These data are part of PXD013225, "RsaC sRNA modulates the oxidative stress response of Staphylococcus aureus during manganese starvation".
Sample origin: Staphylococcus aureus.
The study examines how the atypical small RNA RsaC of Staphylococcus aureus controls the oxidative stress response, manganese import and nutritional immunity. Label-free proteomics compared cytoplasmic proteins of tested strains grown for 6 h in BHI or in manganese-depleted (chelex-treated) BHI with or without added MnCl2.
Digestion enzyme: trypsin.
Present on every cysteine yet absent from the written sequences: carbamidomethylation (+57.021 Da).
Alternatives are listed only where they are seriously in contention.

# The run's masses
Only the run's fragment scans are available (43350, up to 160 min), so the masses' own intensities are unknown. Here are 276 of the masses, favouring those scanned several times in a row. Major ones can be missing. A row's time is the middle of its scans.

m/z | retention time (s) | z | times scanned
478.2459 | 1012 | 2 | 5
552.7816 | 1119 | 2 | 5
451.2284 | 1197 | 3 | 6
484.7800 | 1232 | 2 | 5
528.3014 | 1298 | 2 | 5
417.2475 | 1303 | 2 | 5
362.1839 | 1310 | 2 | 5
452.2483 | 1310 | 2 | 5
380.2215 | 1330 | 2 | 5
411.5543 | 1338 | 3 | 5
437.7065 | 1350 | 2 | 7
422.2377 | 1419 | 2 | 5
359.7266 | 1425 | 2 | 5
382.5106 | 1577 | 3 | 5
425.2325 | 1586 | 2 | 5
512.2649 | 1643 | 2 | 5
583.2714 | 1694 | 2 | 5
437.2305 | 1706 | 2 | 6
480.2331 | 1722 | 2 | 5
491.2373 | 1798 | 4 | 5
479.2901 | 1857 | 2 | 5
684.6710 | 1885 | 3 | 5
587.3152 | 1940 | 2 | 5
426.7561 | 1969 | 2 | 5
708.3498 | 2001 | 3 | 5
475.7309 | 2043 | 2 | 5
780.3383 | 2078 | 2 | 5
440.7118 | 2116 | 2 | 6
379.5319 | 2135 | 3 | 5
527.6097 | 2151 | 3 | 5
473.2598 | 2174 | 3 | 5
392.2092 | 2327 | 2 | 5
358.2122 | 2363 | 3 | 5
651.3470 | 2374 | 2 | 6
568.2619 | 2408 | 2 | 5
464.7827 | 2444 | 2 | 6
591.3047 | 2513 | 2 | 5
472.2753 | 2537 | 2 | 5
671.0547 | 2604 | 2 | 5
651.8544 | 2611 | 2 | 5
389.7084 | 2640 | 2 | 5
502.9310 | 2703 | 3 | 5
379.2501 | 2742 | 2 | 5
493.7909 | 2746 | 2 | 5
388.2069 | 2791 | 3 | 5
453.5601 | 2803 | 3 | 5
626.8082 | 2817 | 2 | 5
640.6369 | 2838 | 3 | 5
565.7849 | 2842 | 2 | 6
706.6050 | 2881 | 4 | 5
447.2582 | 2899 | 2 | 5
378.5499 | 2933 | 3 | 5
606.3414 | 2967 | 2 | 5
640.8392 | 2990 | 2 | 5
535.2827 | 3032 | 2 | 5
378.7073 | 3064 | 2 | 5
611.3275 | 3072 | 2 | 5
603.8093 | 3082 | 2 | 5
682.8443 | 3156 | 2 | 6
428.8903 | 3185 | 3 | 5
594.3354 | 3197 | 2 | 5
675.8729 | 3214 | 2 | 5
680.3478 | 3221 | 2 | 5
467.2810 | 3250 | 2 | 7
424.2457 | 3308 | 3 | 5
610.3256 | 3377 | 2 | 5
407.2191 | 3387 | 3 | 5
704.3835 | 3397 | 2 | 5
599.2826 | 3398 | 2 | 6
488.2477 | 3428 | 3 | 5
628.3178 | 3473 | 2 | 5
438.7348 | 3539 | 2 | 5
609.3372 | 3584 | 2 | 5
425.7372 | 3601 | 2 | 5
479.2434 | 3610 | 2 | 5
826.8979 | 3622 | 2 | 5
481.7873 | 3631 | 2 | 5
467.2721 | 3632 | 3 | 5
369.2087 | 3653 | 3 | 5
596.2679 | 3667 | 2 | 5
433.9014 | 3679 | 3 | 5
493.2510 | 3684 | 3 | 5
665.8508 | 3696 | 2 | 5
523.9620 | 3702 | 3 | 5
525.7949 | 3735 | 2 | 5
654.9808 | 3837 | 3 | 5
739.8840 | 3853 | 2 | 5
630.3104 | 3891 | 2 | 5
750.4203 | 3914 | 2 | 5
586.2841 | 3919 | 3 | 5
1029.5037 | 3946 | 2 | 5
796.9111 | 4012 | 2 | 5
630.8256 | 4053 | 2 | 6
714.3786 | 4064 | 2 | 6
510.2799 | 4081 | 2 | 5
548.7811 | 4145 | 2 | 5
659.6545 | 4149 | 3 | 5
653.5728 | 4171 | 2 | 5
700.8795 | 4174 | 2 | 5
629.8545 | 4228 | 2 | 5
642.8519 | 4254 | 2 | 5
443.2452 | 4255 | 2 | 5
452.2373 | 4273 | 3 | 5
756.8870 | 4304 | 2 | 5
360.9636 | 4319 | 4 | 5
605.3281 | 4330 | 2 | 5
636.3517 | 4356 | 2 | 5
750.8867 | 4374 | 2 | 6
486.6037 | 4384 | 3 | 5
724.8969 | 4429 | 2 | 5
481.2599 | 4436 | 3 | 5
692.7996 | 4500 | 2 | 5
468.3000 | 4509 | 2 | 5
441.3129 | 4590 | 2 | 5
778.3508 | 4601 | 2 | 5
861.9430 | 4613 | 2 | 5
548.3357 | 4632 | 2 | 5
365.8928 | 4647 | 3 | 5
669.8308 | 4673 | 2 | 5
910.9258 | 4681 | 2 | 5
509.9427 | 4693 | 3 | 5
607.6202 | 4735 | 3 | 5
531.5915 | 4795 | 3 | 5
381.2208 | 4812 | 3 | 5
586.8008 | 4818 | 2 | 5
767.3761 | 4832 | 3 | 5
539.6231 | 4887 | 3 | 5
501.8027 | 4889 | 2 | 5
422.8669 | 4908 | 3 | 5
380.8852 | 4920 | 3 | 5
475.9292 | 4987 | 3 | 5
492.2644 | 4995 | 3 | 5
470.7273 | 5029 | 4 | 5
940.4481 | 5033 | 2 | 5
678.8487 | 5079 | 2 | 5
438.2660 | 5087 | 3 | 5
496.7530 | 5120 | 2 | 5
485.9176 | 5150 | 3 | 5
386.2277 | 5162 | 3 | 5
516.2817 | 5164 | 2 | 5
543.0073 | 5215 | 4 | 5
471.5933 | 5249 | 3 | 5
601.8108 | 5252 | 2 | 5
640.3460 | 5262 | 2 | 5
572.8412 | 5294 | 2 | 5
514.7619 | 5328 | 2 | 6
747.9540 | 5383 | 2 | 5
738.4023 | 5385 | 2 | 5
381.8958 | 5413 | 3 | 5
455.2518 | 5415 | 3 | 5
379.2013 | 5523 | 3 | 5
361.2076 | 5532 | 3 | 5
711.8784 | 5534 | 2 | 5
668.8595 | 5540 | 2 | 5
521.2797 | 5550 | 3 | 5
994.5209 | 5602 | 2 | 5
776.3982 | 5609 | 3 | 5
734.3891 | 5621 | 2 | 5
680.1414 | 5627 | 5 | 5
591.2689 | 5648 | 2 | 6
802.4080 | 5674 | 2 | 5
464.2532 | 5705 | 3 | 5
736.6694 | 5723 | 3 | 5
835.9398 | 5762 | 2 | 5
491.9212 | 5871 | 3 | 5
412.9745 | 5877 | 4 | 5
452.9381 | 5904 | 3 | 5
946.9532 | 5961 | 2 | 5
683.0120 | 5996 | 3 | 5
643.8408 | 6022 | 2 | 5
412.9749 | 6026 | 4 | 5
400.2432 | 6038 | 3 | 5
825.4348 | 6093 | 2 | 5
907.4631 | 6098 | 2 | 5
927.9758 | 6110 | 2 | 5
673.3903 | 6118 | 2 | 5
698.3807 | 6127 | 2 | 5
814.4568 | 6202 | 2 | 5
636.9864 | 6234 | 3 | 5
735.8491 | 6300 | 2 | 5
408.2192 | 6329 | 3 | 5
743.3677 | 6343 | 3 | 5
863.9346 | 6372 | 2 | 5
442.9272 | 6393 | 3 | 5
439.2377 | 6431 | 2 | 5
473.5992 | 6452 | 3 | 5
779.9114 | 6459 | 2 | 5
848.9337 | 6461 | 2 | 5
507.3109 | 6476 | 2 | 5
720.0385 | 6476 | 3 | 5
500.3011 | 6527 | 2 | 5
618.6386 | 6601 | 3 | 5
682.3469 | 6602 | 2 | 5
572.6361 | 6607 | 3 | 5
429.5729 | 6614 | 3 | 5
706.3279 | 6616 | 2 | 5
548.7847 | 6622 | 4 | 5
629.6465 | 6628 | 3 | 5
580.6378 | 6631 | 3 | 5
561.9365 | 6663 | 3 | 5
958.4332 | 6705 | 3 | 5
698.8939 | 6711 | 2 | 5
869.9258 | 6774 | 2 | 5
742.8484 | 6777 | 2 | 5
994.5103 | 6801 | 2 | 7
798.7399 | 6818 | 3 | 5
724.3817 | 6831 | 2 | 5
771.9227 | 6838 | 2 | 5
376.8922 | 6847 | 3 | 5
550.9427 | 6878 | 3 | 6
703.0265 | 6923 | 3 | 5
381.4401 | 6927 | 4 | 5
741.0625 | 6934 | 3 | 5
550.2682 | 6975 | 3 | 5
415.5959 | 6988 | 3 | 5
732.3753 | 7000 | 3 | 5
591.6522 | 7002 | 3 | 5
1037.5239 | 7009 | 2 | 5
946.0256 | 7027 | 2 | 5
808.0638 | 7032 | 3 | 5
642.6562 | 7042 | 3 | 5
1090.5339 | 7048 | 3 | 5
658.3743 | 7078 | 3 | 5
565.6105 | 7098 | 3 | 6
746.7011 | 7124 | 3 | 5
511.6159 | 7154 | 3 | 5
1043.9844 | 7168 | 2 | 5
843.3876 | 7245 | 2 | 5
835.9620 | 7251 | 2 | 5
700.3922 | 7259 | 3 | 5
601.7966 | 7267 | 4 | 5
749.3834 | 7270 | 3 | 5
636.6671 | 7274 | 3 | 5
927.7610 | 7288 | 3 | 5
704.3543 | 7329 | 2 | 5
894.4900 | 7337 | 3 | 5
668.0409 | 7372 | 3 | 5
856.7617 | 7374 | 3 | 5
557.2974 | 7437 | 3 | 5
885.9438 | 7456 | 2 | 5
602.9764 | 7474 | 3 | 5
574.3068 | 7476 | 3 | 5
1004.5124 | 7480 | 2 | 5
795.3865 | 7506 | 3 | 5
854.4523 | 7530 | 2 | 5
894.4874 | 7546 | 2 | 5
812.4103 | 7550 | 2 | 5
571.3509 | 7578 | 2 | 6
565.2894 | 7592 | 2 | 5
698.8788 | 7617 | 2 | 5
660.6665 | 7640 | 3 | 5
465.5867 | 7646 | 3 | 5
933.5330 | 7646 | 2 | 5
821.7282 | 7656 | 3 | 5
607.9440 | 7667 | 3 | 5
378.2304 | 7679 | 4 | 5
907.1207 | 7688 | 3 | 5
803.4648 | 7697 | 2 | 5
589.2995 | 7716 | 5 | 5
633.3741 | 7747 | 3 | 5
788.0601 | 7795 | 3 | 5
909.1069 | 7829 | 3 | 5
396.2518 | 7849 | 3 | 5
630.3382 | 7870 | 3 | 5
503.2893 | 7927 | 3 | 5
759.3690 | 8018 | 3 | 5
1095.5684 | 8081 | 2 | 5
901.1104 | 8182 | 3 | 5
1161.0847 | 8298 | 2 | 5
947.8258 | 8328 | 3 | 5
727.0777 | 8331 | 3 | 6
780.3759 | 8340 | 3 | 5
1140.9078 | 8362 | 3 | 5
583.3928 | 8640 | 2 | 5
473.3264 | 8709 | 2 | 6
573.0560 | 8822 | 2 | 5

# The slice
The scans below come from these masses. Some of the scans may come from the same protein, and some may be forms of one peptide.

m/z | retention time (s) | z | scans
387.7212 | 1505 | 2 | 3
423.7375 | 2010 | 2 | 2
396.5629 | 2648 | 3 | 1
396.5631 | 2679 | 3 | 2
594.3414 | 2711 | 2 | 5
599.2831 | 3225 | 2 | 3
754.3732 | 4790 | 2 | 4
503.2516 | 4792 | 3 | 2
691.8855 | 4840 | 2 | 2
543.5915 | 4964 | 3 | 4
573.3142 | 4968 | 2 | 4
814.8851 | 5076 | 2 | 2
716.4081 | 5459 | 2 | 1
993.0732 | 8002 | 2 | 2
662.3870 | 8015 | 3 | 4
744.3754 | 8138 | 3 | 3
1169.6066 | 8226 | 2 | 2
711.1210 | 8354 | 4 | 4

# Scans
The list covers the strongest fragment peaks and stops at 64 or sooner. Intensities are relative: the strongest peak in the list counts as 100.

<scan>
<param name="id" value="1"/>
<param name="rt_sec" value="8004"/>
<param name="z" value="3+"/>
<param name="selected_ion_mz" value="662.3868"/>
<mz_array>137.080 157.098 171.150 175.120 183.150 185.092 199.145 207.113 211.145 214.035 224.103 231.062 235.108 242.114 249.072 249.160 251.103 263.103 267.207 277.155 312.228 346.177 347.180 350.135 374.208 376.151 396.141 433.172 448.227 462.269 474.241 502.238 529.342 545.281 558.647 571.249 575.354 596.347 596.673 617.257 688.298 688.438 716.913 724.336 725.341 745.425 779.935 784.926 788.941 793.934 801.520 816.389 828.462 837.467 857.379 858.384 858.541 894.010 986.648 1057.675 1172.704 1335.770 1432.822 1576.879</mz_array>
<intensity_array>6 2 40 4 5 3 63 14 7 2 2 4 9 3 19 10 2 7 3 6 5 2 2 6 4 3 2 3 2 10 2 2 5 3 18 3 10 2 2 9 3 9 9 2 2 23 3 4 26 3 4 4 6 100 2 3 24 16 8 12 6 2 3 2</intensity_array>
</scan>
Best hit: VVIPSGPYDAKGLLISSIR
Posterior probability: 0.99
Source protein: Pyruvate dehydrogenase E1 component subunit beta (pdhB, P0A0A3)
Peak identities: internal-PS-CO at 157.098, a(2) at 171.150, y(1) at 175.120, internal-IP-CO at 183.150, internal-PS at 185.092, b(2) at 199.145, internal-IP at 211.145, internal-PSG-H2O at 224.103, internal-PSG at 242.114, b(3) at 312.228, internal-YDA at 350.135, internal-PYD at 376.151, internal-GPYD at 433.172, y(4) at 462.269, y(10)^2 at 529.342, y(16)^3 at 558.647, y(5) at 575.354, y(17)^3 at 596.347, internal-PSGPYD at 617.257, y(6) at 688.438, y(13)^2 at 716.913, y(14)^2 at 745.425, y(15)-H2O^2 at 779.935, y(15)^2 at 788.941, y(7) at 801.520, y(16)-H2O^2 at 828.462, y(16)^2 at 837.467, y(8) at 858.541, y(17)^2 at 894.010, y(9) at 986.648, y(10) at 1057.675, y(11) at 1172.704, y(12) at 1335.770, y(13) at 1432.822, y(15) at 1576.879

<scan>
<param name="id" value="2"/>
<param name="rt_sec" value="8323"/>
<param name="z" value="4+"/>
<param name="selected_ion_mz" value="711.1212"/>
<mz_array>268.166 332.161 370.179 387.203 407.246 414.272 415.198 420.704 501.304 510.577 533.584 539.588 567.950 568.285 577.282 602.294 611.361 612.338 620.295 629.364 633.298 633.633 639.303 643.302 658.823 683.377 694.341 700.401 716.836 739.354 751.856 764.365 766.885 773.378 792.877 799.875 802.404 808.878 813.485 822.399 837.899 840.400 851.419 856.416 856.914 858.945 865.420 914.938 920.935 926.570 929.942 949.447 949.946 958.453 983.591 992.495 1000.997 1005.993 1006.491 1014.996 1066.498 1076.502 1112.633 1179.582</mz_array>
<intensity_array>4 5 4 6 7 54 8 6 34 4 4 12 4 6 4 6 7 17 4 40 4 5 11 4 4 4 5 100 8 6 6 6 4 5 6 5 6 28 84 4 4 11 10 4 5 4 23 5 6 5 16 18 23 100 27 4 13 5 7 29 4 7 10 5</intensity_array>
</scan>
Best hit: SPFGGGVHTPELHADNLEGILAQSPGLK
Posterior probability: 0.99
Source protein: Pyruvate dehydrogenase E1 component subunit beta (pdhB, P0A0A3)
Peak identities: internal-PGL at 268.166, b(3) at 332.161, b(8)^2 at 370.179, y(8)^2 at 407.246, y(4) at 414.272, b(9)^2 at 420.704, y(5) at 501.304, b(16)^3 at 539.588, b(17)^3 at 577.282, b(7) at 602.294, y(6)-NH3 at 612.338, b(18)^3 at 620.295, y(6) at 629.364, b(19)^3 at 639.303, b(13)^2 at 658.823, y(7)-NH3 at 683.377, b(14)^2 at 694.341, y(7) at 700.401, b(8) at 739.354, b(15)^2 at 751.856, b(16)-H2O^2 at 799.875, b(16)^2 at 808.878, y(8) at 813.485, b(9)-H2O at 822.399, b(9) at 840.400, b(17)-H2O^2 at 856.416, b(17)-NH3^2 at 856.914, b(17)^2 at 865.420, b(18)-H2O^2 at 920.935, y(9) at 926.570, b(18)^2 at 929.942, b(19)-H2O^2 at 949.447, b(19)-NH3^2 at 949.946, b(19)^2 at 958.453, y(10) at 983.591, b(20)-H2O^2 at 1005.993, b(20)-H2O^2 isotope at 1006.491, b(20)^2 at 1014.996, b(11) at 1066.498, y(11) at 1112.633, b(12) at 1179.582

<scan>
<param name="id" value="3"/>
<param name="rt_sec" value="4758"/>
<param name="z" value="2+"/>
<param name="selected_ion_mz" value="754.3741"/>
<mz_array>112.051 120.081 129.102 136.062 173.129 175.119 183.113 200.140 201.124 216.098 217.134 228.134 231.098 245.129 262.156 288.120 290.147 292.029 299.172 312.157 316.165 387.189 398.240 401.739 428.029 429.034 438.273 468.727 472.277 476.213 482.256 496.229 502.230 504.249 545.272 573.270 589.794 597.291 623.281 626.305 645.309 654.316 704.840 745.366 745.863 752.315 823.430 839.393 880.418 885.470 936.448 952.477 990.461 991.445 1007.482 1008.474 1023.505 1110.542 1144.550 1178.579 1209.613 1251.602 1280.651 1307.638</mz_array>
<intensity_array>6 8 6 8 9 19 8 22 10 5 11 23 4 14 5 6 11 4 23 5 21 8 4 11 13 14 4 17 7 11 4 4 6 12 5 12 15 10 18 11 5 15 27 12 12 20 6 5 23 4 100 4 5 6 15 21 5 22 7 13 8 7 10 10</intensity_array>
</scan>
Best hit: VTEGLQKEFGEDR
Posterior probability: 0.99
Source protein: Pyruvate dehydrogenase E1 component subunit beta (pdhB, P0A0A3)
Peak identities: imm F at 120.081, a(2) at 173.129, y(1) at 175.119, b(2)-H2O at 183.113, b(2) at 201.124, internal-TEG at 288.120, y(2) at 290.147, internal-GLQ at 299.172, b(3)-H2O at 312.157, b(4) at 387.189, y(4) at 476.213, b(5)-H2O at 482.256, y(8)-NH3^2 at 496.229, y(10)^2 at 589.794, y(5) at 623.281, y(11)-H2O^2 at 645.309, y(11)^2 at 654.316, y(12)^2 at 704.840, parent-H2O^2 at 745.366, parent-NH3^2 at 745.863, y(6) at 752.315, y(7) at 880.418, b(8) at 885.470, y(8)-H2O at 990.461, y(8)-NH3 at 991.445, y(8) at 1008.474, y(10) at 1178.579, y(11) at 1307.638
Looks chimeric with: AGEPFAPGANPMHGR [z=2] - b(5) at 502.230, b(6) at 573.270, y(5) at 597.291, y(8) at 839.393, y(9) at 936.448, y(10) at 1007.482, y(12) at 1251.602

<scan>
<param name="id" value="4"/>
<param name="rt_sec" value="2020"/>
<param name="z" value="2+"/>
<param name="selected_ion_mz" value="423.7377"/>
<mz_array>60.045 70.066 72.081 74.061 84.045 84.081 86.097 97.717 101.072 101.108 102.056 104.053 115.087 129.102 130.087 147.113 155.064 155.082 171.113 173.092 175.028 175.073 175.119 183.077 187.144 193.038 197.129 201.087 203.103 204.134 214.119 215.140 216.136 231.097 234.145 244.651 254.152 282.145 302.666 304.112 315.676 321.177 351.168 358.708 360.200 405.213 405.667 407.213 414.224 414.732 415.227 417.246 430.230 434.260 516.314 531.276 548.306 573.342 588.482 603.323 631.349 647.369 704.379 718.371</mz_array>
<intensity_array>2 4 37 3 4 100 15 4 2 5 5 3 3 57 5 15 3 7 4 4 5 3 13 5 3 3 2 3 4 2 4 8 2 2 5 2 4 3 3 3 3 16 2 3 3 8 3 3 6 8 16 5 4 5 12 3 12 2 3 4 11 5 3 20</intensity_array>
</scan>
Best hit: KSDVLER
Posterior probability: 0.99
Source protein: HAD family hydrolase (gph, A0A0E7MZM8)
Peak identities: imm S at 60.045, imm V at 72.081, imm E-H2O at 84.045, imm K-NH3 at 84.081, imm L/I at 86.097, a(1) at 101.108, imm E at 102.056, y(1) at 175.119, b(2) at 216.136, parent-H2O^2 at 414.732, parent-NH3^2 at 415.227, y(3) at 417.246, b(4) at 430.230, y(4) at 516.314, y(6) at 718.371

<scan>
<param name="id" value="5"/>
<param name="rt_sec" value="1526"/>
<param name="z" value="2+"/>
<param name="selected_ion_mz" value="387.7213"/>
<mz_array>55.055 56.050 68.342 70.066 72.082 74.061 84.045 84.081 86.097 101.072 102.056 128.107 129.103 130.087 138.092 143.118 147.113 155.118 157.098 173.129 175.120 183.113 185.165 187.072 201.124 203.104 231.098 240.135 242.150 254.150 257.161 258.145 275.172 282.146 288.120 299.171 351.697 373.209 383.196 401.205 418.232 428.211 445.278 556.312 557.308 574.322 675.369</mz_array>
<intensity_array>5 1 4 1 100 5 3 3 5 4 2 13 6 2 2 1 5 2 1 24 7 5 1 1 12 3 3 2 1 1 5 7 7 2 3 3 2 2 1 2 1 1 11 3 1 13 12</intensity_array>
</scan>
Relative to scan 3, the neutral mass is about 733.31 Da lighter. Shared peaks include scan 3's b(2). Shifted by that mass: scan 3's y(7) to 147.113 (y(1) here), y(8) to 275.172 (y(2) here), y(10) to 445.278 (y(4) here), y(11) to 574.322 (y(5) here).
Best hit: VTEGLQK
Posterior probability: 0.99
Source protein: Pyruvate dehydrogenase E1 component subunit beta (pdhB, P0A0A3)
Peak identities: imm V at 72.082, imm T at 74.061, imm E-H2O at 84.045, imm K-NH3 at 84.081, imm L/I at 86.097, imm Q at 101.072, imm E at 102.056, y(1)-H2O at 129.103, y(1)-NH3 at 130.087, y(1) at 147.113, a(2) at 173.129, b(2)-H2O at 183.113, internal-EG at 187.072, b(2) at 201.124, internal-TE-CO at 203.104, internal-TE at 231.098, internal-LQ at 242.150, y(2)-H2O at 257.161, y(2)-NH3 at 258.145, y(2) at 275.172, internal-TEG at 288.120, internal-GLQ at 299.171, internal-TEGL at 401.205, y(4) at 445.278, y(5)-H2O at 556.312, y(5) at 574.322, y(6) at 675.369

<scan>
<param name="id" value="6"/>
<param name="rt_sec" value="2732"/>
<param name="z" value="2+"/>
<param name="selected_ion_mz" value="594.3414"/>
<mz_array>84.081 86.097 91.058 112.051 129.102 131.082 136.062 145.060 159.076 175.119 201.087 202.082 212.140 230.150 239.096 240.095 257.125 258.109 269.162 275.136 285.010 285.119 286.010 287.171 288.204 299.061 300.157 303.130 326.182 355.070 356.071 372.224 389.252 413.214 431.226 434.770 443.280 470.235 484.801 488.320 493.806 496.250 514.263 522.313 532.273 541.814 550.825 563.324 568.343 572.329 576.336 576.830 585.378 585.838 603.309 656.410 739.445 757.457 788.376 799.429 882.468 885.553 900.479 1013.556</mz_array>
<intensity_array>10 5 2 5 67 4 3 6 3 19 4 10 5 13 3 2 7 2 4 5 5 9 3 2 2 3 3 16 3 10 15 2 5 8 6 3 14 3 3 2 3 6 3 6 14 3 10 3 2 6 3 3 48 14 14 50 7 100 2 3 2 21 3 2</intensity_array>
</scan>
Best hit: SGGTKTAPVTIR
Posterior probability: 0.99
Source protein: Pyruvate dehydrogenase E1 component subunit beta (pdhB, P0A0A3)
Peak identities: imm K-NH3 at 84.081, imm L/I at 86.097, internal-GT-CO at 131.082, b(2) at 145.060, internal-GT at 159.076, y(1) at 175.119, b(3) at 202.082, internal-TK-H2O at 212.140, internal-TK at 230.150, internal-GTK-H2O at 269.162, a(4) at 275.136, b(4)-H2O at 285.119, internal-GTK at 287.171, y(2) at 288.204, b(4) at 303.130, y(3)-NH3 at 372.224, y(3) at 389.252, b(5)-H2O at 413.214, b(5) at 431.226, y(8)-NH3^2 at 434.770, y(8)^2 at 443.280, y(9)-H2O^2 at 484.801, y(4) at 488.320, y(9)^2 at 493.806, b(6)-H2O at 514.263, y(10)^2 at 522.313, b(6) at 532.273, y(11)-H2O^2 at 541.814, y(11)^2 at 550.825, y(5)-NH3 at 568.343, y(5) at 585.378, b(7) at 603.309, y(6) at 656.410, y(7)-H2O at 739.445, y(7) at 757.457, b(9) at 799.429, b(10)-H2O at 882.468, y(8) at 885.553, b(10) at 900.479, b(11) at 1013.556

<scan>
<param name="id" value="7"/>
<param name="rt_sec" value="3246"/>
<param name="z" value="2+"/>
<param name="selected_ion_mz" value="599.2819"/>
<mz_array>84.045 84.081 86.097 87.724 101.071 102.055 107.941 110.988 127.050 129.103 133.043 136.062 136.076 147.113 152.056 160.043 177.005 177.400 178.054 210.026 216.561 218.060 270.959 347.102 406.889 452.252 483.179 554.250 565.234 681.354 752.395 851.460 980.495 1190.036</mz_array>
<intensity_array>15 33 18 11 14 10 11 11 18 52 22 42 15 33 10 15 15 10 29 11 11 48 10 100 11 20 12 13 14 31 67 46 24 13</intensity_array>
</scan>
Best hit: CGEVATQSAFK
Posterior probability: 0.99
Source protein: HAD family hydrolase (gph, A0A0E7MZM8)
Peak identities: imm E-H2O at 84.045, imm K-NH3 at 84.081, imm Q at 101.071, imm E at 102.055, y(1)-H2O at 129.103, a(1) at 133.043, y(1) at 147.113, b(2) at 218.060, b(3) at 347.102, y(4) at 452.252, y(6) at 681.354, y(7) at 752.395, y(8) at 851.460, y(9) at 980.495

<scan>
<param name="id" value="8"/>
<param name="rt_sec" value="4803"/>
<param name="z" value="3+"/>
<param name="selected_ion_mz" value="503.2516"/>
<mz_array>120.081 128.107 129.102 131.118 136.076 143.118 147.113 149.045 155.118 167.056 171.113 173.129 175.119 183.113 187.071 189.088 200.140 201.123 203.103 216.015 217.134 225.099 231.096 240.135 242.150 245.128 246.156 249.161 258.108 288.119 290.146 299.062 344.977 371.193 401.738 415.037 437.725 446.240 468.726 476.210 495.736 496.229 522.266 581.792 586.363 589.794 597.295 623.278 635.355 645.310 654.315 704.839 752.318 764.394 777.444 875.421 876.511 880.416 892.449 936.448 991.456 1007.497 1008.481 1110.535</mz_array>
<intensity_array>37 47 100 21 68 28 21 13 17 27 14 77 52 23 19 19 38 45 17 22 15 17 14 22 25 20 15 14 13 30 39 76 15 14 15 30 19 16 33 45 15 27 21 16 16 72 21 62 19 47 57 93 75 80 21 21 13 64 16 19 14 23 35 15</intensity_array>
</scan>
The same neutral mass as scan 3, in a different charge state. Recurring here: that scan's y(4), y(5), y(6), y(7), y(8), y(10)^2, y(11)^2 and y(12)^2.
Best hit: VTEGLQKEFGEDR
Posterior probability: 0.99
Source protein: Pyruvate dehydrogenase E1 component subunit beta (pdhB, P0A0A3)
Peak identities: imm F at 120.081, internal-GL-CO at 143.118, internal-GL at 171.113, a(2) at 173.129, y(1) at 175.119, b(2)-H2O at 183.113, internal-EG at 187.071, b(2) at 201.123, internal-TE-CO at 203.103, internal-TE at 231.096, internal-TEG at 288.119, y(2) at 290.146, y(4) at 476.210, y(8)-H2O^2 at 495.736, y(8)-NH3^2 at 496.229, y(10)^2 at 589.794, y(5) at 623.278, y(11)-H2O^2 at 645.310, y(11)^2 at 654.315, y(12)^2 at 704.839, y(6) at 752.318, y(7) at 880.416, y(8)-NH3 at 991.456, y(8) at 1008.481
Looks chimeric with: IQEIFEAR [z=2] - b(2) at 242.150, y(2) at 246.156, b(3) at 371.193, y(4) at 522.266, y(5) at 635.355, y(6) at 764.394, y(7) at 892.449

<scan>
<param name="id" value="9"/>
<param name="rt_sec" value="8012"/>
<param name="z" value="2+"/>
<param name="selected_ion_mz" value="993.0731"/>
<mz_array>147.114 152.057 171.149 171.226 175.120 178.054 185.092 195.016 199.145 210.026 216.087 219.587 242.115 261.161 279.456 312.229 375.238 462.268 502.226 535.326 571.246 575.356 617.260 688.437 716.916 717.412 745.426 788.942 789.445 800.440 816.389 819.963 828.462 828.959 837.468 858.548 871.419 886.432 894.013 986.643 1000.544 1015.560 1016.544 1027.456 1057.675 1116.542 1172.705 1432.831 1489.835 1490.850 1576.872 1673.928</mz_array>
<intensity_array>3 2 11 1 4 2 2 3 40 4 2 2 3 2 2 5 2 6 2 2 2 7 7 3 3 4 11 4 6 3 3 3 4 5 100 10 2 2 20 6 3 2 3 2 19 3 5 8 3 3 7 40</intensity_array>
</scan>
Same neutral mass as scan 1, in a different charge state and at about the same time. Shared peaks include that scan's y(11), y(13), y(13)^2, y(14)^2, y(15), y(15)^2, y(16)^2 and y(17)^2.
Best hit: VVIPSGPYDAKGLLISSIR
Posterior probability: 0.99
Source protein: Pyruvate dehydrogenase E1 component subunit beta (pdhB, P0A0A3)
Peak identities: a(2) at 171.149, y(1) at 175.120, internal-PS at 185.092, b(2) at 199.145, internal-PSG at 242.115, b(3) at 312.229, y(3) at 375.238, y(4) at 462.268, b(6)-H2O at 535.326, y(5) at 575.356, internal-PSGPYD at 617.260, y(6) at 688.437, y(13)^2 at 716.916, y(13)^2 isotope at 717.412, y(14)^2 at 745.426, y(15)^2 at 788.942, y(15)^2 isotope at 789.445, y(16)-H2O^2 at 828.462, y(16)-NH3^2 at 828.959, y(16)^2 at 837.468, y(8) at 858.548, y(17)^2 at 894.013, y(9) at 986.643, y(10) at 1057.675, y(11) at 1172.705, y(13) at 1432.831, y(14) at 1489.835, y(14) isotope at 1490.850, y(15) at 1576.872, y(16) at 1673.928

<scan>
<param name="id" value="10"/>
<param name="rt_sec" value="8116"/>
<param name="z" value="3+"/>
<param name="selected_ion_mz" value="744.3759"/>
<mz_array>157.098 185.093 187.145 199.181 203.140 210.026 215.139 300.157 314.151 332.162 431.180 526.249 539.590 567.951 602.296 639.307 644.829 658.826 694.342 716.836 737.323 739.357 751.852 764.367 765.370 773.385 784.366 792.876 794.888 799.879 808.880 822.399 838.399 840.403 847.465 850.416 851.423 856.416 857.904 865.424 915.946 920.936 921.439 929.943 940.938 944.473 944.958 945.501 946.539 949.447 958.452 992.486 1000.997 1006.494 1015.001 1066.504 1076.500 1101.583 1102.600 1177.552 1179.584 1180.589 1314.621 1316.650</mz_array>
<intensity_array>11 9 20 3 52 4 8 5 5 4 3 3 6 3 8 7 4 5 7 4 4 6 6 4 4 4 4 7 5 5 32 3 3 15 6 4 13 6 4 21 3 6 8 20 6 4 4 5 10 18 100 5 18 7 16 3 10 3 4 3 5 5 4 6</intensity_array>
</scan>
Compared with scan 2, the neutral mass is about 610.35 Da lighter. The peaks in common include that scan's b(13)^2, b(14)^2, b(15)^2, b(16)^2, b(17)^2, b(18)^2, b(19)^2 and b(20)^2. Moved by the same mass: scan 2's y(8) to 203.140 (y(2) here).
Best hit: SPFGGGVHTPELHADNLEGILA
Posterior probability: 0.99
Source protein: Pyruvate dehydrogenase E1 component subunit beta (pdhB, P0A0A3)
Peak identities: a(2) at 157.098, b(2) at 185.093, y(2) at 203.140, internal-LEG at 300.157, b(3)-H2O at 314.151, b(3) at 332.162, b(7) at 602.296, b(13)^2 at 658.826, b(14)^2 at 694.342, b(8) at 739.357, b(15)^2 at 751.852, b(16)-H2O^2 at 799.879, b(16)^2 at 808.880, b(9)-H2O at 822.399, b(9) at 840.403, b(17)-H2O^2 at 856.416, b(17)^2 at 865.424, b(18)-H2O^2 at 920.936, b(18)-NH3^2 at 921.439, b(18)^2 at 929.943, b(19)-H2O^2 at 949.447, b(19)^2 at 958.452, b(20)-NH3^2 at 1006.494, b(20)^2 at 1015.001, b(11) at 1066.504, b(12) at 1179.584, b(12) isotope at 1180.589, b(13) at 1316.650

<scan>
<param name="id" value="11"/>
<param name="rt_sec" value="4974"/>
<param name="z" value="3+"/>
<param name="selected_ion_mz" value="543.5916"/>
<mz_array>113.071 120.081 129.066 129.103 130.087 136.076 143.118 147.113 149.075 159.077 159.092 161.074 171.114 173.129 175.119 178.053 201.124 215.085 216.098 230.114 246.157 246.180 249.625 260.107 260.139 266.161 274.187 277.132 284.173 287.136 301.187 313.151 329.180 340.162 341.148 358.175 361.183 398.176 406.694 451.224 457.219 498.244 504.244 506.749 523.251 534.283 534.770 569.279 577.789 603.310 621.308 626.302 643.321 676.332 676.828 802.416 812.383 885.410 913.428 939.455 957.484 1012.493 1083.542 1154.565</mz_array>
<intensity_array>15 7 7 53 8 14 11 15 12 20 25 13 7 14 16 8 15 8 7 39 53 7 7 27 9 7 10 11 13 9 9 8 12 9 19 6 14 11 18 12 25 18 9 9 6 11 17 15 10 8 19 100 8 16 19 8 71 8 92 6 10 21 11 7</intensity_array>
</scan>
Best hit: AGMQSAAVTWGAHDAR
Posterior probability: 0.99
Source protein: HAD family hydrolase (gph, A0A0E7MZM8)
Peak identities: b(2) at 129.066, internal-AV-CO at 143.118, internal-SA at 159.077, imm W at 159.092, internal-AV at 171.114, internal-VT-CO at 173.129, y(1) at 175.119, internal-VT at 201.124, internal-QS at 216.098, internal-SAA at 230.114, y(2) at 246.157, y(4)^2 at 249.625, b(3) at 260.107, internal-QSA at 287.136, internal-SAAV at 329.180, internal-QSAA at 358.175, y(3) at 361.183, y(7)-NH3^2 at 398.176, y(7)^2 at 406.694, y(8)^2 at 457.219, y(4) at 498.244, y(9)^2 at 506.749, y(5) at 569.279, y(11)^2 at 577.789, y(12)^2 at 621.308, y(6) at 626.302, y(13)-H2O^2 at 676.332, y(13)-NH3^2 at 676.828, y(7) at 812.383, y(8) at 913.428, y(9) at 1012.493, y(10) at 1083.542, y(11) at 1154.565

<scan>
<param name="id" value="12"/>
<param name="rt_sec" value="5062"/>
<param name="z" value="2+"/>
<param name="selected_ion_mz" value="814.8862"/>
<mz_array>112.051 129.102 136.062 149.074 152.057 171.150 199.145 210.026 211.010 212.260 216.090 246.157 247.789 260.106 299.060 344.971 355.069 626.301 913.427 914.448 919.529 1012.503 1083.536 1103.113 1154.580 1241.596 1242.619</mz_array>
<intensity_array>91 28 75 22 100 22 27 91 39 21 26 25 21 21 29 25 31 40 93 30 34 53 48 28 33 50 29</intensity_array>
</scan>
Same neutral mass as scan 11, at another charge. Recurring here: scan 11's b(3), y(2), y(6), y(8), y(9), y(10) and y(11).
Best hit: AGMQSAAVTWGAHDAR
Posterior probability: 0.99
Source protein: HAD family hydrolase (gph, A0A0E7MZM8)
Peak identities: y(2) at 246.157, b(3) at 260.106, y(6) at 626.301, y(8) at 913.427, y(9) at 1012.503, y(10) at 1083.536, y(11) at 1154.580, y(12) at 1241.596

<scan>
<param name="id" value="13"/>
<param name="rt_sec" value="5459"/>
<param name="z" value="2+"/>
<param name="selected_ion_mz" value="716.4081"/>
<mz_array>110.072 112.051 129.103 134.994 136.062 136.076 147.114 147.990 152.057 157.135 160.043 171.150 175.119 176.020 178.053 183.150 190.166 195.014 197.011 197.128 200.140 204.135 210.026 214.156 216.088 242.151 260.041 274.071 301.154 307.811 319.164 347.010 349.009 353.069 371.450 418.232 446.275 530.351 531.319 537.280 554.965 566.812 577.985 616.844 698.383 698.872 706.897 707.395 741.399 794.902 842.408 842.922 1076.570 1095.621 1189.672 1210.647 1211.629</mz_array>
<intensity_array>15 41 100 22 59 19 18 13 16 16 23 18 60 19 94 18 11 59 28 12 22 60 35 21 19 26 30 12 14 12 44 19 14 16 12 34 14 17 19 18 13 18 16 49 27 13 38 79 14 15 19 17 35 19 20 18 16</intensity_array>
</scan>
Best hit: no confident match

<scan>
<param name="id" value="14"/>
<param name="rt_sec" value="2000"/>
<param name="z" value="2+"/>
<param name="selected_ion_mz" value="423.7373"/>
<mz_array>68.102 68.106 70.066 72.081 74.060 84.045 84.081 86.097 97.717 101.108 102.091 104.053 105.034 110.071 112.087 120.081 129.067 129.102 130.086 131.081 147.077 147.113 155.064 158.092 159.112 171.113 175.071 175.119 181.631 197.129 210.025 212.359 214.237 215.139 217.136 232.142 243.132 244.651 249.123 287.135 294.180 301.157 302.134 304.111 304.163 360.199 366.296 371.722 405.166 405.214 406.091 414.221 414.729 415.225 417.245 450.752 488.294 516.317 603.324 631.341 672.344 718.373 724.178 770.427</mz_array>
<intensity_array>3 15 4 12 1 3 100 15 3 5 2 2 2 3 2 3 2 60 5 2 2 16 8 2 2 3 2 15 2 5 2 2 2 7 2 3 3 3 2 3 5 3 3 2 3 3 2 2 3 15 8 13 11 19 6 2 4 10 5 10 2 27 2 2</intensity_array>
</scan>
Same precursor as scan 4 and at about the same time. Shared peaks include scan 4's y(1), y(3), y(4) and y(6).
Best hit: KSDVLER
Posterior probability: 0.99
Source protein: HAD family hydrolase (gph, A0A0E7MZM8)
Peak identities: imm V at 72.081, imm E-H2O at 84.045, imm K-NH3 at 84.081, imm L/I at 86.097, a(1) at 101.108, imm R-NH3 at 112.087, y(1)-NH3 at 158.092, y(1) at 175.119, y(2)-NH3 at 287.135, internal-SDV at 302.134, y(2) at 304.163, parent-H2O^2 at 414.729, parent-NH3^2 at 415.225, y(3) at 417.245, y(4) at 516.317, y(5) at 631.341, y(6) at 718.373

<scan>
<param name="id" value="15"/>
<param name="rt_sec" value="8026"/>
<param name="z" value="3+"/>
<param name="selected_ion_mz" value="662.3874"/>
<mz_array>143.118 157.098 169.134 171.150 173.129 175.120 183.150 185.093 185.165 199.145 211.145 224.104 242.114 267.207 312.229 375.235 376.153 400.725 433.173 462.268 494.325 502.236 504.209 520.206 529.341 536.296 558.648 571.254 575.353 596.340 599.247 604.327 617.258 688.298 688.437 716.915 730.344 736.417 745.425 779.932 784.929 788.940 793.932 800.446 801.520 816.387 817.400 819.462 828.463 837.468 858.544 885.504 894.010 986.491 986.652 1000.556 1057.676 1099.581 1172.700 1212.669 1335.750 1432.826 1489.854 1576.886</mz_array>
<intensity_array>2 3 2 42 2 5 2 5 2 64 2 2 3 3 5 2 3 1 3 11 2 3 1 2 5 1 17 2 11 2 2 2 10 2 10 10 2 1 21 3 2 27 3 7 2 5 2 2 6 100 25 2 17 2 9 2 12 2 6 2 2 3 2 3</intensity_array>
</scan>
Same precursor as scan 1 and at about the same time. Recurring here: scan 1's y(13)^2, y(14)^2, y(15), y(15)^2, y(16)^2, y(16)^3, y(17)^2 and y(17)^3.
Best hit: VVIPSGPYDAKGLLISSIR
Posterior probability: 0.99
Source protein: Pyruvate dehydrogenase E1 component subunit beta (pdhB, P0A0A3)
Peak identities: internal-PS-CO at 157.098, a(2) at 171.150, y(1) at 175.120, internal-IP-CO at 183.150, internal-PS at 185.093, b(2) at 199.145, internal-IP at 211.145, internal-PSG-H2O at 224.104, internal-PSG at 242.114, b(3) at 312.229, y(3) at 375.235, internal-PYD at 376.153, internal-GPYD at 433.173, y(4) at 462.268, y(10)^2 at 529.341, y(16)^3 at 558.648, y(5) at 575.353, y(17)^3 at 596.340, internal-PSGPYD at 617.258, y(6) at 688.437, y(13)^2 at 716.915, y(14)-H2O^2 at 736.417, y(14)^2 at 745.425, y(15)-H2O^2 at 779.932, y(15)^2 at 788.940, y(7) at 801.520, y(16)-H2O^2 at 828.463, y(16)^2 at 837.468, y(8) at 858.544, y(17)-NH3^2 at 885.504, y(17)^2 at 894.010, y(10) at 1057.676, y(11) at 1172.700, y(13) at 1432.826, y(14) at 1489.854, y(15) at 1576.886

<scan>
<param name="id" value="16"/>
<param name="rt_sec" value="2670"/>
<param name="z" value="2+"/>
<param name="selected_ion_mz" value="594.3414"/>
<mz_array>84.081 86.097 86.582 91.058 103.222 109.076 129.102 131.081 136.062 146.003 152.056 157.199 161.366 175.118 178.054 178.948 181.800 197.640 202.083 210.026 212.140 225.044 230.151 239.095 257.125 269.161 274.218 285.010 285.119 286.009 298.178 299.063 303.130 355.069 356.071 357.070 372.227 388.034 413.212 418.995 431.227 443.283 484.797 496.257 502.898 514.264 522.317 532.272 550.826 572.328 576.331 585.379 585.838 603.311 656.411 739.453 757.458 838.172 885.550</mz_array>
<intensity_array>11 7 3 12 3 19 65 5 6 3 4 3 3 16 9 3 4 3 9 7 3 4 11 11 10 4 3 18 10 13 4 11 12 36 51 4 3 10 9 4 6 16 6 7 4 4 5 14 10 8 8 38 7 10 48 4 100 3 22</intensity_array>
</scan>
Same precursor as scan 6. Shared peaks include that scan's y(1), y(5), y(6), y(7), y(8), y(8)^2, y(10)^2 and y(11)^2.
Best hit: SGGTKTAPVTIR
Posterior probability: 0.99
Source protein: Pyruvate dehydrogenase E1 component subunit beta (pdhB, P0A0A3)
Peak identities: imm K-NH3 at 84.081, imm L/I at 86.097, y(1) at 175.118, b(3) at 202.083, internal-TK-H2O at 212.140, internal-TK at 230.151, b(4)-H2O at 285.119, internal-PVT at 298.178, b(4) at 303.130, y(3)-NH3 at 372.227, b(5)-H2O at 413.212, b(5) at 431.227, y(8)^2 at 443.283, y(9)-H2O^2 at 484.797, b(6)-H2O at 514.264, y(10)^2 at 522.317, b(6) at 532.272, y(11)^2 at 550.826, y(5) at 585.379, b(7) at 603.311, y(6) at 656.411, y(7)-H2O at 739.453, y(7) at 757.458, y(8) at 885.550

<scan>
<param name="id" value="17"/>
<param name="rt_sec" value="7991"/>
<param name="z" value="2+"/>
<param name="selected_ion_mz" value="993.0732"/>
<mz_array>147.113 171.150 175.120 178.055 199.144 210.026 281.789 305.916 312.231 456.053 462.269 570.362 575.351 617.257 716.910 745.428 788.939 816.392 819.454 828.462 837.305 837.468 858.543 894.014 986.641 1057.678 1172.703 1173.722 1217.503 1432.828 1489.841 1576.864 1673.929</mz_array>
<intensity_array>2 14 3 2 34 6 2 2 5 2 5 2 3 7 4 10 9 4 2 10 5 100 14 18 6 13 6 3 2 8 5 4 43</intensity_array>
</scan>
The same precursor as scan 9 and at about the same time. The peaks in common include scan 9's y(13)^2, y(14), y(14)^2, y(15), y(15)^2, y(16), y(16)^2 and y(17)^2.
Best hit: VVIPSGPYDAKGLLISSIR
Posterior probability: 0.99
Source protein: Pyruvate dehydrogenase E1 component subunit beta (pdhB, P0A0A3)
Peak identities: a(2) at 171.150, y(1) at 175.120, b(2) at 199.144, b(3) at 312.231, y(4) at 462.269, y(5) at 575.351, internal-PSGPYD at 617.257, y(13)^2 at 716.910, y(14)^2 at 745.428, y(15)^2 at 788.939, y(16)-H2O^2 at 828.462, y(16)^2 at 837.468, y(8) at 858.543, y(17)^2 at 894.014, y(9) at 986.641, y(10) at 1057.678, y(11) at 1172.703, y(13) at 1432.828, y(14) at 1489.841, y(15) at 1576.864, y(16) at 1673.929

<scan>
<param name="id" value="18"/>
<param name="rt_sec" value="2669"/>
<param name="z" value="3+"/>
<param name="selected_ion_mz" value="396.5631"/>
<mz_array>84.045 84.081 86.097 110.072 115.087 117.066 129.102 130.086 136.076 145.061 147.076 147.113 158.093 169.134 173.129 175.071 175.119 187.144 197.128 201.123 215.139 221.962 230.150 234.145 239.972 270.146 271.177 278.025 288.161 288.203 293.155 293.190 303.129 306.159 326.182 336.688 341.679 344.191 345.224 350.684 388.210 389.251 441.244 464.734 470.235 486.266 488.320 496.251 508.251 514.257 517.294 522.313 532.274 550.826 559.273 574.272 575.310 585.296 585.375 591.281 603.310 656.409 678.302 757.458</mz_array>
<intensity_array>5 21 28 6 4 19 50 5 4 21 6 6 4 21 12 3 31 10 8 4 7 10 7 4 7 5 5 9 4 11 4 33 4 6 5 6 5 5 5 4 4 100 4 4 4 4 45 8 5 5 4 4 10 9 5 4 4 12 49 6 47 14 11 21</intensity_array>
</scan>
Same neutral mass as scan 6, in a different charge state. Recurring here: scan 6's y(2), y(3), y(4), y(5), y(6), y(7), y(10)^2 and y(11)^2.
Best hit: SGGTKTAPVTIR
Posterior probability: 0.99
Source protein: Pyruvate dehydrogenase E1 component subunit beta (pdhB, P0A0A3)
Peak identities: imm K-NH3 at 84.081, imm L/I at 86.097, a(2) at 117.066, b(2) at 145.061, y(1)-NH3 at 158.093, internal-PV-CO at 169.134, internal-VT-CO at 173.129, y(1) at 175.119, internal-TI-CO at 187.144, internal-PV at 197.128, internal-VT at 201.123, internal-TI at 215.139, internal-TK at 230.150, internal-TAP at 270.146, y(2)-NH3 at 271.177, y(2) at 288.203, b(7)-H2O^2 at 293.155, y(5)^2 at 293.190, b(4) at 303.129, b(8)-H2O^2 at 341.679, internal-GGTK at 344.191, b(8)^2 at 350.684, y(3) at 389.251, y(4) at 488.320, b(6)-H2O at 514.257, y(10)^2 at 522.313, b(6) at 532.274, y(11)^2 at 550.826, b(7)-H2O at 585.296, y(5) at 585.375, b(7) at 603.310, y(6) at 656.409, y(7) at 757.458

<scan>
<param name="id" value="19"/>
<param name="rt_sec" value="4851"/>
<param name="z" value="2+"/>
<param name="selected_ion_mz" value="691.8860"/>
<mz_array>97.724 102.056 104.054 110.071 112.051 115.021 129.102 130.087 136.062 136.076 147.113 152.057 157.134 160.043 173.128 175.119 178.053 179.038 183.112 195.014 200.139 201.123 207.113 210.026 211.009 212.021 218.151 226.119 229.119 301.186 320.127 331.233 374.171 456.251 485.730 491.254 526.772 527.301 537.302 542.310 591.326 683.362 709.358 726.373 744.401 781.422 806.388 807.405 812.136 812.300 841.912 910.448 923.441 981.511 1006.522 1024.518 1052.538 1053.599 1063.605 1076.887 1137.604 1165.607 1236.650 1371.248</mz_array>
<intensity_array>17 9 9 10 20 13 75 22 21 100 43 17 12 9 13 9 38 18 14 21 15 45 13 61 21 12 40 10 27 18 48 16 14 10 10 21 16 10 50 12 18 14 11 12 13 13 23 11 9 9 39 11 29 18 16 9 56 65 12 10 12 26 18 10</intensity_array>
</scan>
Best hit: LADRPLDEAALAK
Posterior probability: 0.99
Source protein: HAD family hydrolase (gph, A0A0E7MZM8)
Peak identities: imm E at 102.056, y(1)-H2O at 129.102, y(1)-NH3 at 130.087, y(1) at 147.113, a(2) at 157.134, y(2)-H2O at 200.139, y(2)-NH3 at 201.123, y(2) at 218.151, y(3) at 331.233, b(4) at 456.251, b(9)^2 at 491.254, b(10)^2 at 526.772, y(10)^2 at 542.310, parent-NH3^2 at 683.362, b(7) at 781.422, b(8) at 910.448, b(9) at 981.511, b(10) at 1052.538, b(11) at 1165.607, b(12) at 1236.650

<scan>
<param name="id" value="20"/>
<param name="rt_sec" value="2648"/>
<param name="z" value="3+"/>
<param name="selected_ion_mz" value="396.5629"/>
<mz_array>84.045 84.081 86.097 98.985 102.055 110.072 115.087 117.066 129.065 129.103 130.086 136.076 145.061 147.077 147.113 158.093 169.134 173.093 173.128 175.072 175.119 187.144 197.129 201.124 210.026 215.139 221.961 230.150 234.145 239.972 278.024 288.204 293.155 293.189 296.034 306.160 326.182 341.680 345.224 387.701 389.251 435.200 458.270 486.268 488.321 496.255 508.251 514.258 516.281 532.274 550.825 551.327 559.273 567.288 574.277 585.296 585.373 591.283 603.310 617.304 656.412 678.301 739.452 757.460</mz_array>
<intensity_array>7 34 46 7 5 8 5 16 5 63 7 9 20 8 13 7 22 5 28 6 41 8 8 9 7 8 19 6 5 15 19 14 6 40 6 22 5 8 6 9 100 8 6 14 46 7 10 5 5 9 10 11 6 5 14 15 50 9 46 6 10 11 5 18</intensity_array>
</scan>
The same precursor as scan 18 and at about the same time. Shared peaks include that scan's y(2), y(3), y(4), y(5), y(5)^2, y(6), y(7) and y(11)^2.
Best hit: SGGTKTAPVTIR
Posterior probability: 0.99
Source protein: Pyruvate dehydrogenase E1 component subunit beta (pdhB, P0A0A3)
Peak identities: imm K-NH3 at 84.081, imm L/I at 86.097, a(2) at 117.066, b(2) at 145.061, y(1)-NH3 at 158.093, internal-PV-CO at 169.134, internal-TA at 173.093, internal-VT-CO at 173.128, y(1) at 175.119, internal-TI-CO at 187.144, internal-PV at 197.129, internal-VT at 201.124, internal-TI at 215.139, internal-TK at 230.150, y(2) at 288.204, b(7)-H2O^2 at 293.155, y(5)^2 at 293.189, b(8)-H2O^2 at 341.680, y(3) at 389.251, y(4) at 488.321, b(6)-H2O at 514.258, b(6) at 532.274, y(11)^2 at 550.825, y(11)^2 isotope at 551.327, b(7)-H2O at 585.296, y(5) at 585.373, b(7) at 603.310, y(6) at 656.412, y(7)-H2O at 739.452, y(7) at 757.460

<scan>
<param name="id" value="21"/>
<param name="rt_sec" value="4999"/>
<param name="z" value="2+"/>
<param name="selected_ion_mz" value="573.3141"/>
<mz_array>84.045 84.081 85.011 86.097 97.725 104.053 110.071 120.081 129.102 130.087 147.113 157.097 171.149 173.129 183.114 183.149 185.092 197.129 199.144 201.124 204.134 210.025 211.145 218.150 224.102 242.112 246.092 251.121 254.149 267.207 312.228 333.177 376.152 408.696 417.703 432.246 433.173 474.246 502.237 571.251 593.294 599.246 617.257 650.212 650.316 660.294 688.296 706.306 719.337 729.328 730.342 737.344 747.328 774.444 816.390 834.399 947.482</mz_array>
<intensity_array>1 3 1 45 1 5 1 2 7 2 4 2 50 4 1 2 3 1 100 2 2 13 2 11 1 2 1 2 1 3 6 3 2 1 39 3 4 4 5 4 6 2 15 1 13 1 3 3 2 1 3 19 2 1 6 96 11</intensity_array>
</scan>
Compared with scan 9, the neutral mass is about 839.52 Da lighter. Recurring here: scan 9's b(2) and b(3). Moved by the same mass, divided by the ion's charge: that scan's y(10) to 218.150 (y(2) here), y(14) to 650.316 (y(6) here), y(15) to 737.344 (y(7) here), y(16) to 834.399 (y(8) here), y(16)^2 to 417.703 (y(8)^2 here).
Best hit: VVIPSGPYDAK
Posterior probability: 0.99
Source protein: Pyruvate dehydrogenase E1 component subunit beta (pdhB, P0A0A3)
Peak identities: imm K-NH3 at 84.081, imm L/I at 86.097, y(1)-H2O at 129.102, y(1)-NH3 at 130.087, y(1) at 147.113, internal-PS-CO at 157.097, a(2) at 171.149, internal-IP-CO at 183.149, internal-PS at 185.092, b(2) at 199.144, y(2)-NH3 at 201.124, internal-IP at 211.145, y(2) at 218.150, internal-PSG-H2O at 224.102, internal-PSG at 242.112, b(3) at 312.228, y(3) at 333.177, internal-PYD at 376.152, y(8)-H2O^2 at 408.696, y(8)^2 at 417.703, internal-GPYD at 433.173, y(9)^2 at 474.246, y(5) at 593.294, internal-PSGPYD at 617.257, y(6) at 650.316, y(7)-H2O at 719.337, y(7) at 737.344, y(8)-H2O at 816.390, y(8) at 834.399, y(9) at 947.482

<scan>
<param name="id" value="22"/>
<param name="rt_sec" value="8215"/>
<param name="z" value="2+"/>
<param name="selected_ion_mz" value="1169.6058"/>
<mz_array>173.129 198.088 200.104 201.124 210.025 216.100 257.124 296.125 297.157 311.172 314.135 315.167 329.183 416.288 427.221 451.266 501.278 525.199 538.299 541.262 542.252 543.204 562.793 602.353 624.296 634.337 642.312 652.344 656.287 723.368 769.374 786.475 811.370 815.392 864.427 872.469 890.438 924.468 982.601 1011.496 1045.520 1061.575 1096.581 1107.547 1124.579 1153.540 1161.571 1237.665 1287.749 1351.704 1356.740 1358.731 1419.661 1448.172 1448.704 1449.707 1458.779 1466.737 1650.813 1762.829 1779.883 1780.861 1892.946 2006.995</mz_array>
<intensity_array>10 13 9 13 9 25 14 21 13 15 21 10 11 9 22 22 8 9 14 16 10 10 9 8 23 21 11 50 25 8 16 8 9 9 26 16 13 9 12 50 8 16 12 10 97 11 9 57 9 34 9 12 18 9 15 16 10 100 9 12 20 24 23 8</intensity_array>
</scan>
Best hit: SLLHSNPDFIINDPSEINTVL
Posterior probability: 0.99
Source protein: HAD family hydrolase (gph, A0A0E7MZM8)
Peak identities: a(2) at 173.129, internal-NT-H2O at 198.088, b(2) at 201.124, internal-NT at 216.100, internal-PSE-H2O at 296.125, internal-NTV-H2O at 297.157, internal-INT-H2O at 311.172, internal-PSE at 314.135, internal-NTV at 315.167, internal-INT at 329.183, internal-PSEI at 427.221, b(4) at 451.266, b(5) at 538.299, internal-PSEIN at 541.262, b(10)^2 at 562.793, b(6)-H2O at 634.337, internal-PSEINT at 642.312, b(6) at 652.344, b(8) at 864.427, y(8) at 872.469, b(16)^2 at 890.438, b(9) at 1011.496, b(19)-H2O^2 at 1045.520, a(10) at 1096.581, b(10)-NH3 at 1107.547, b(10) at 1124.579, b(11) at 1237.665, b(12) at 1351.704, b(13)-NH3 at 1449.707, b(13) at 1466.737, b(15) at 1650.813, b(16)-NH3 at 1762.829, b(16) at 1779.883, b(17) at 1892.946, b(18) at 2006.995

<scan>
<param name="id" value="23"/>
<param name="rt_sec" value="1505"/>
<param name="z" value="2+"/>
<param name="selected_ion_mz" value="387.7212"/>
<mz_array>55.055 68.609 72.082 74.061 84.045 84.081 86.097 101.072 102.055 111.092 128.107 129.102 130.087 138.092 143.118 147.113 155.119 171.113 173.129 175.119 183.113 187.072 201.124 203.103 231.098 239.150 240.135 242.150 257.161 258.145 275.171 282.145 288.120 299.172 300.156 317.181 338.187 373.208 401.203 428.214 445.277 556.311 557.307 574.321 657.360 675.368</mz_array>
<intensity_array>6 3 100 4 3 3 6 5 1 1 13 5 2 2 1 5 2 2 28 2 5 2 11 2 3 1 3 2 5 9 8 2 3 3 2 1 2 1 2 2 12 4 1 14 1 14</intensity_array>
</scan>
Same precursor as scan 5 and at about the same time. Recurring here: that scan's b(2), y(1), y(2), y(4), y(5) and y(6).
Best hit: VTEGLQK
Posterior probability: 0.99
Source protein: Pyruvate dehydrogenase E1 component subunit beta (pdhB, P0A0A3)
Peak identities: imm V at 72.082, imm T at 74.061, imm E-H2O at 84.045, imm K-NH3 at 84.081, imm L/I at 86.097, imm Q at 101.072, imm E at 102.055, y(1)-H2O at 129.102, y(1)-NH3 at 130.087, internal-GL-CO at 143.118, y(1) at 147.113, internal-GL at 171.113, a(2) at 173.129, b(2)-H2O at 183.113, internal-EG at 187.072, b(2) at 201.124, internal-TE-CO at 203.103, internal-TE at 231.098, internal-LQ at 242.150, y(2)-H2O at 257.161, y(2)-NH3 at 258.145, y(2) at 275.171, internal-EGL-H2O at 282.145, internal-TEG at 288.120, internal-GLQ at 299.172, internal-EGL at 300.156, y(6)^2 at 338.187, internal-TEGL at 401.203, internal-EGLQ at 428.214, y(4) at 445.277, y(5)-H2O at 556.311, y(5) at 574.321, y(6)-H2O at 657.360, y(6) at 675.368

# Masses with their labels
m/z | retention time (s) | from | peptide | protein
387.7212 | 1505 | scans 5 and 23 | VTEGLQK | pdhB
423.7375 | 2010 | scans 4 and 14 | KSDVLER | gph
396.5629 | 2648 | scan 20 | SGGTKTAPVTIR | pdhB
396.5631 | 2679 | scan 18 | SGGTKTAPVTIR | pdhB
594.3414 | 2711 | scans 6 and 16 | SGGTKTAPVTIR | pdhB
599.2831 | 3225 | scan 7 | CGEVATQSAFK | gph
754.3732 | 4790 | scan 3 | VTEGLQKEFGEDR | pdhB
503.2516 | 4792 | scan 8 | VTEGLQKEFGEDR | pdhB
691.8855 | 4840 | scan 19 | LADRPLDEAALAK | gph
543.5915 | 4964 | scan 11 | AGMQSAAVTWGAHDAR | gph
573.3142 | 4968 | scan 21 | VVIPSGPYDAK | pdhB
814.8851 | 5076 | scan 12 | AGMQSAAVTWGAHDAR | gph
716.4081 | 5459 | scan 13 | unknown | -
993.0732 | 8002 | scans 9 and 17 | VVIPSGPYDAKGLLISSIR | pdhB
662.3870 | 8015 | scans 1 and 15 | VVIPSGPYDAKGLLISSIR | pdhB
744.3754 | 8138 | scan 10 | SPFGGGVHTPELHADNLEGILA | pdhB
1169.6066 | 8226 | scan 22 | SLLHSNPDFIINDPSEINTVL | gph
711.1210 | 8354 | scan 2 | SPFGGGVHTPELHADNLEGILAQSPGLK | pdhB

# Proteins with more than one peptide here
- Scans 1, 2, 3, 5, 6, 8, 9, 10, 15, 16, 17, 18, 20, 21 and 23: 7 peptides of Pyruvate dehydrogenase E1 component subunit beta (pdhB, P0A0A3). These scans cover residues 40-52 and 105-163 of its 325 residues.
- Scans 4, 7, 11, 12, 14, 19 and 22: 5 peptides of HAD family hydrolase (gph, A0A0E7MZM8). These scans cover residues 20-30, 57-69, 113-119 and 179-215 of its 215 residues.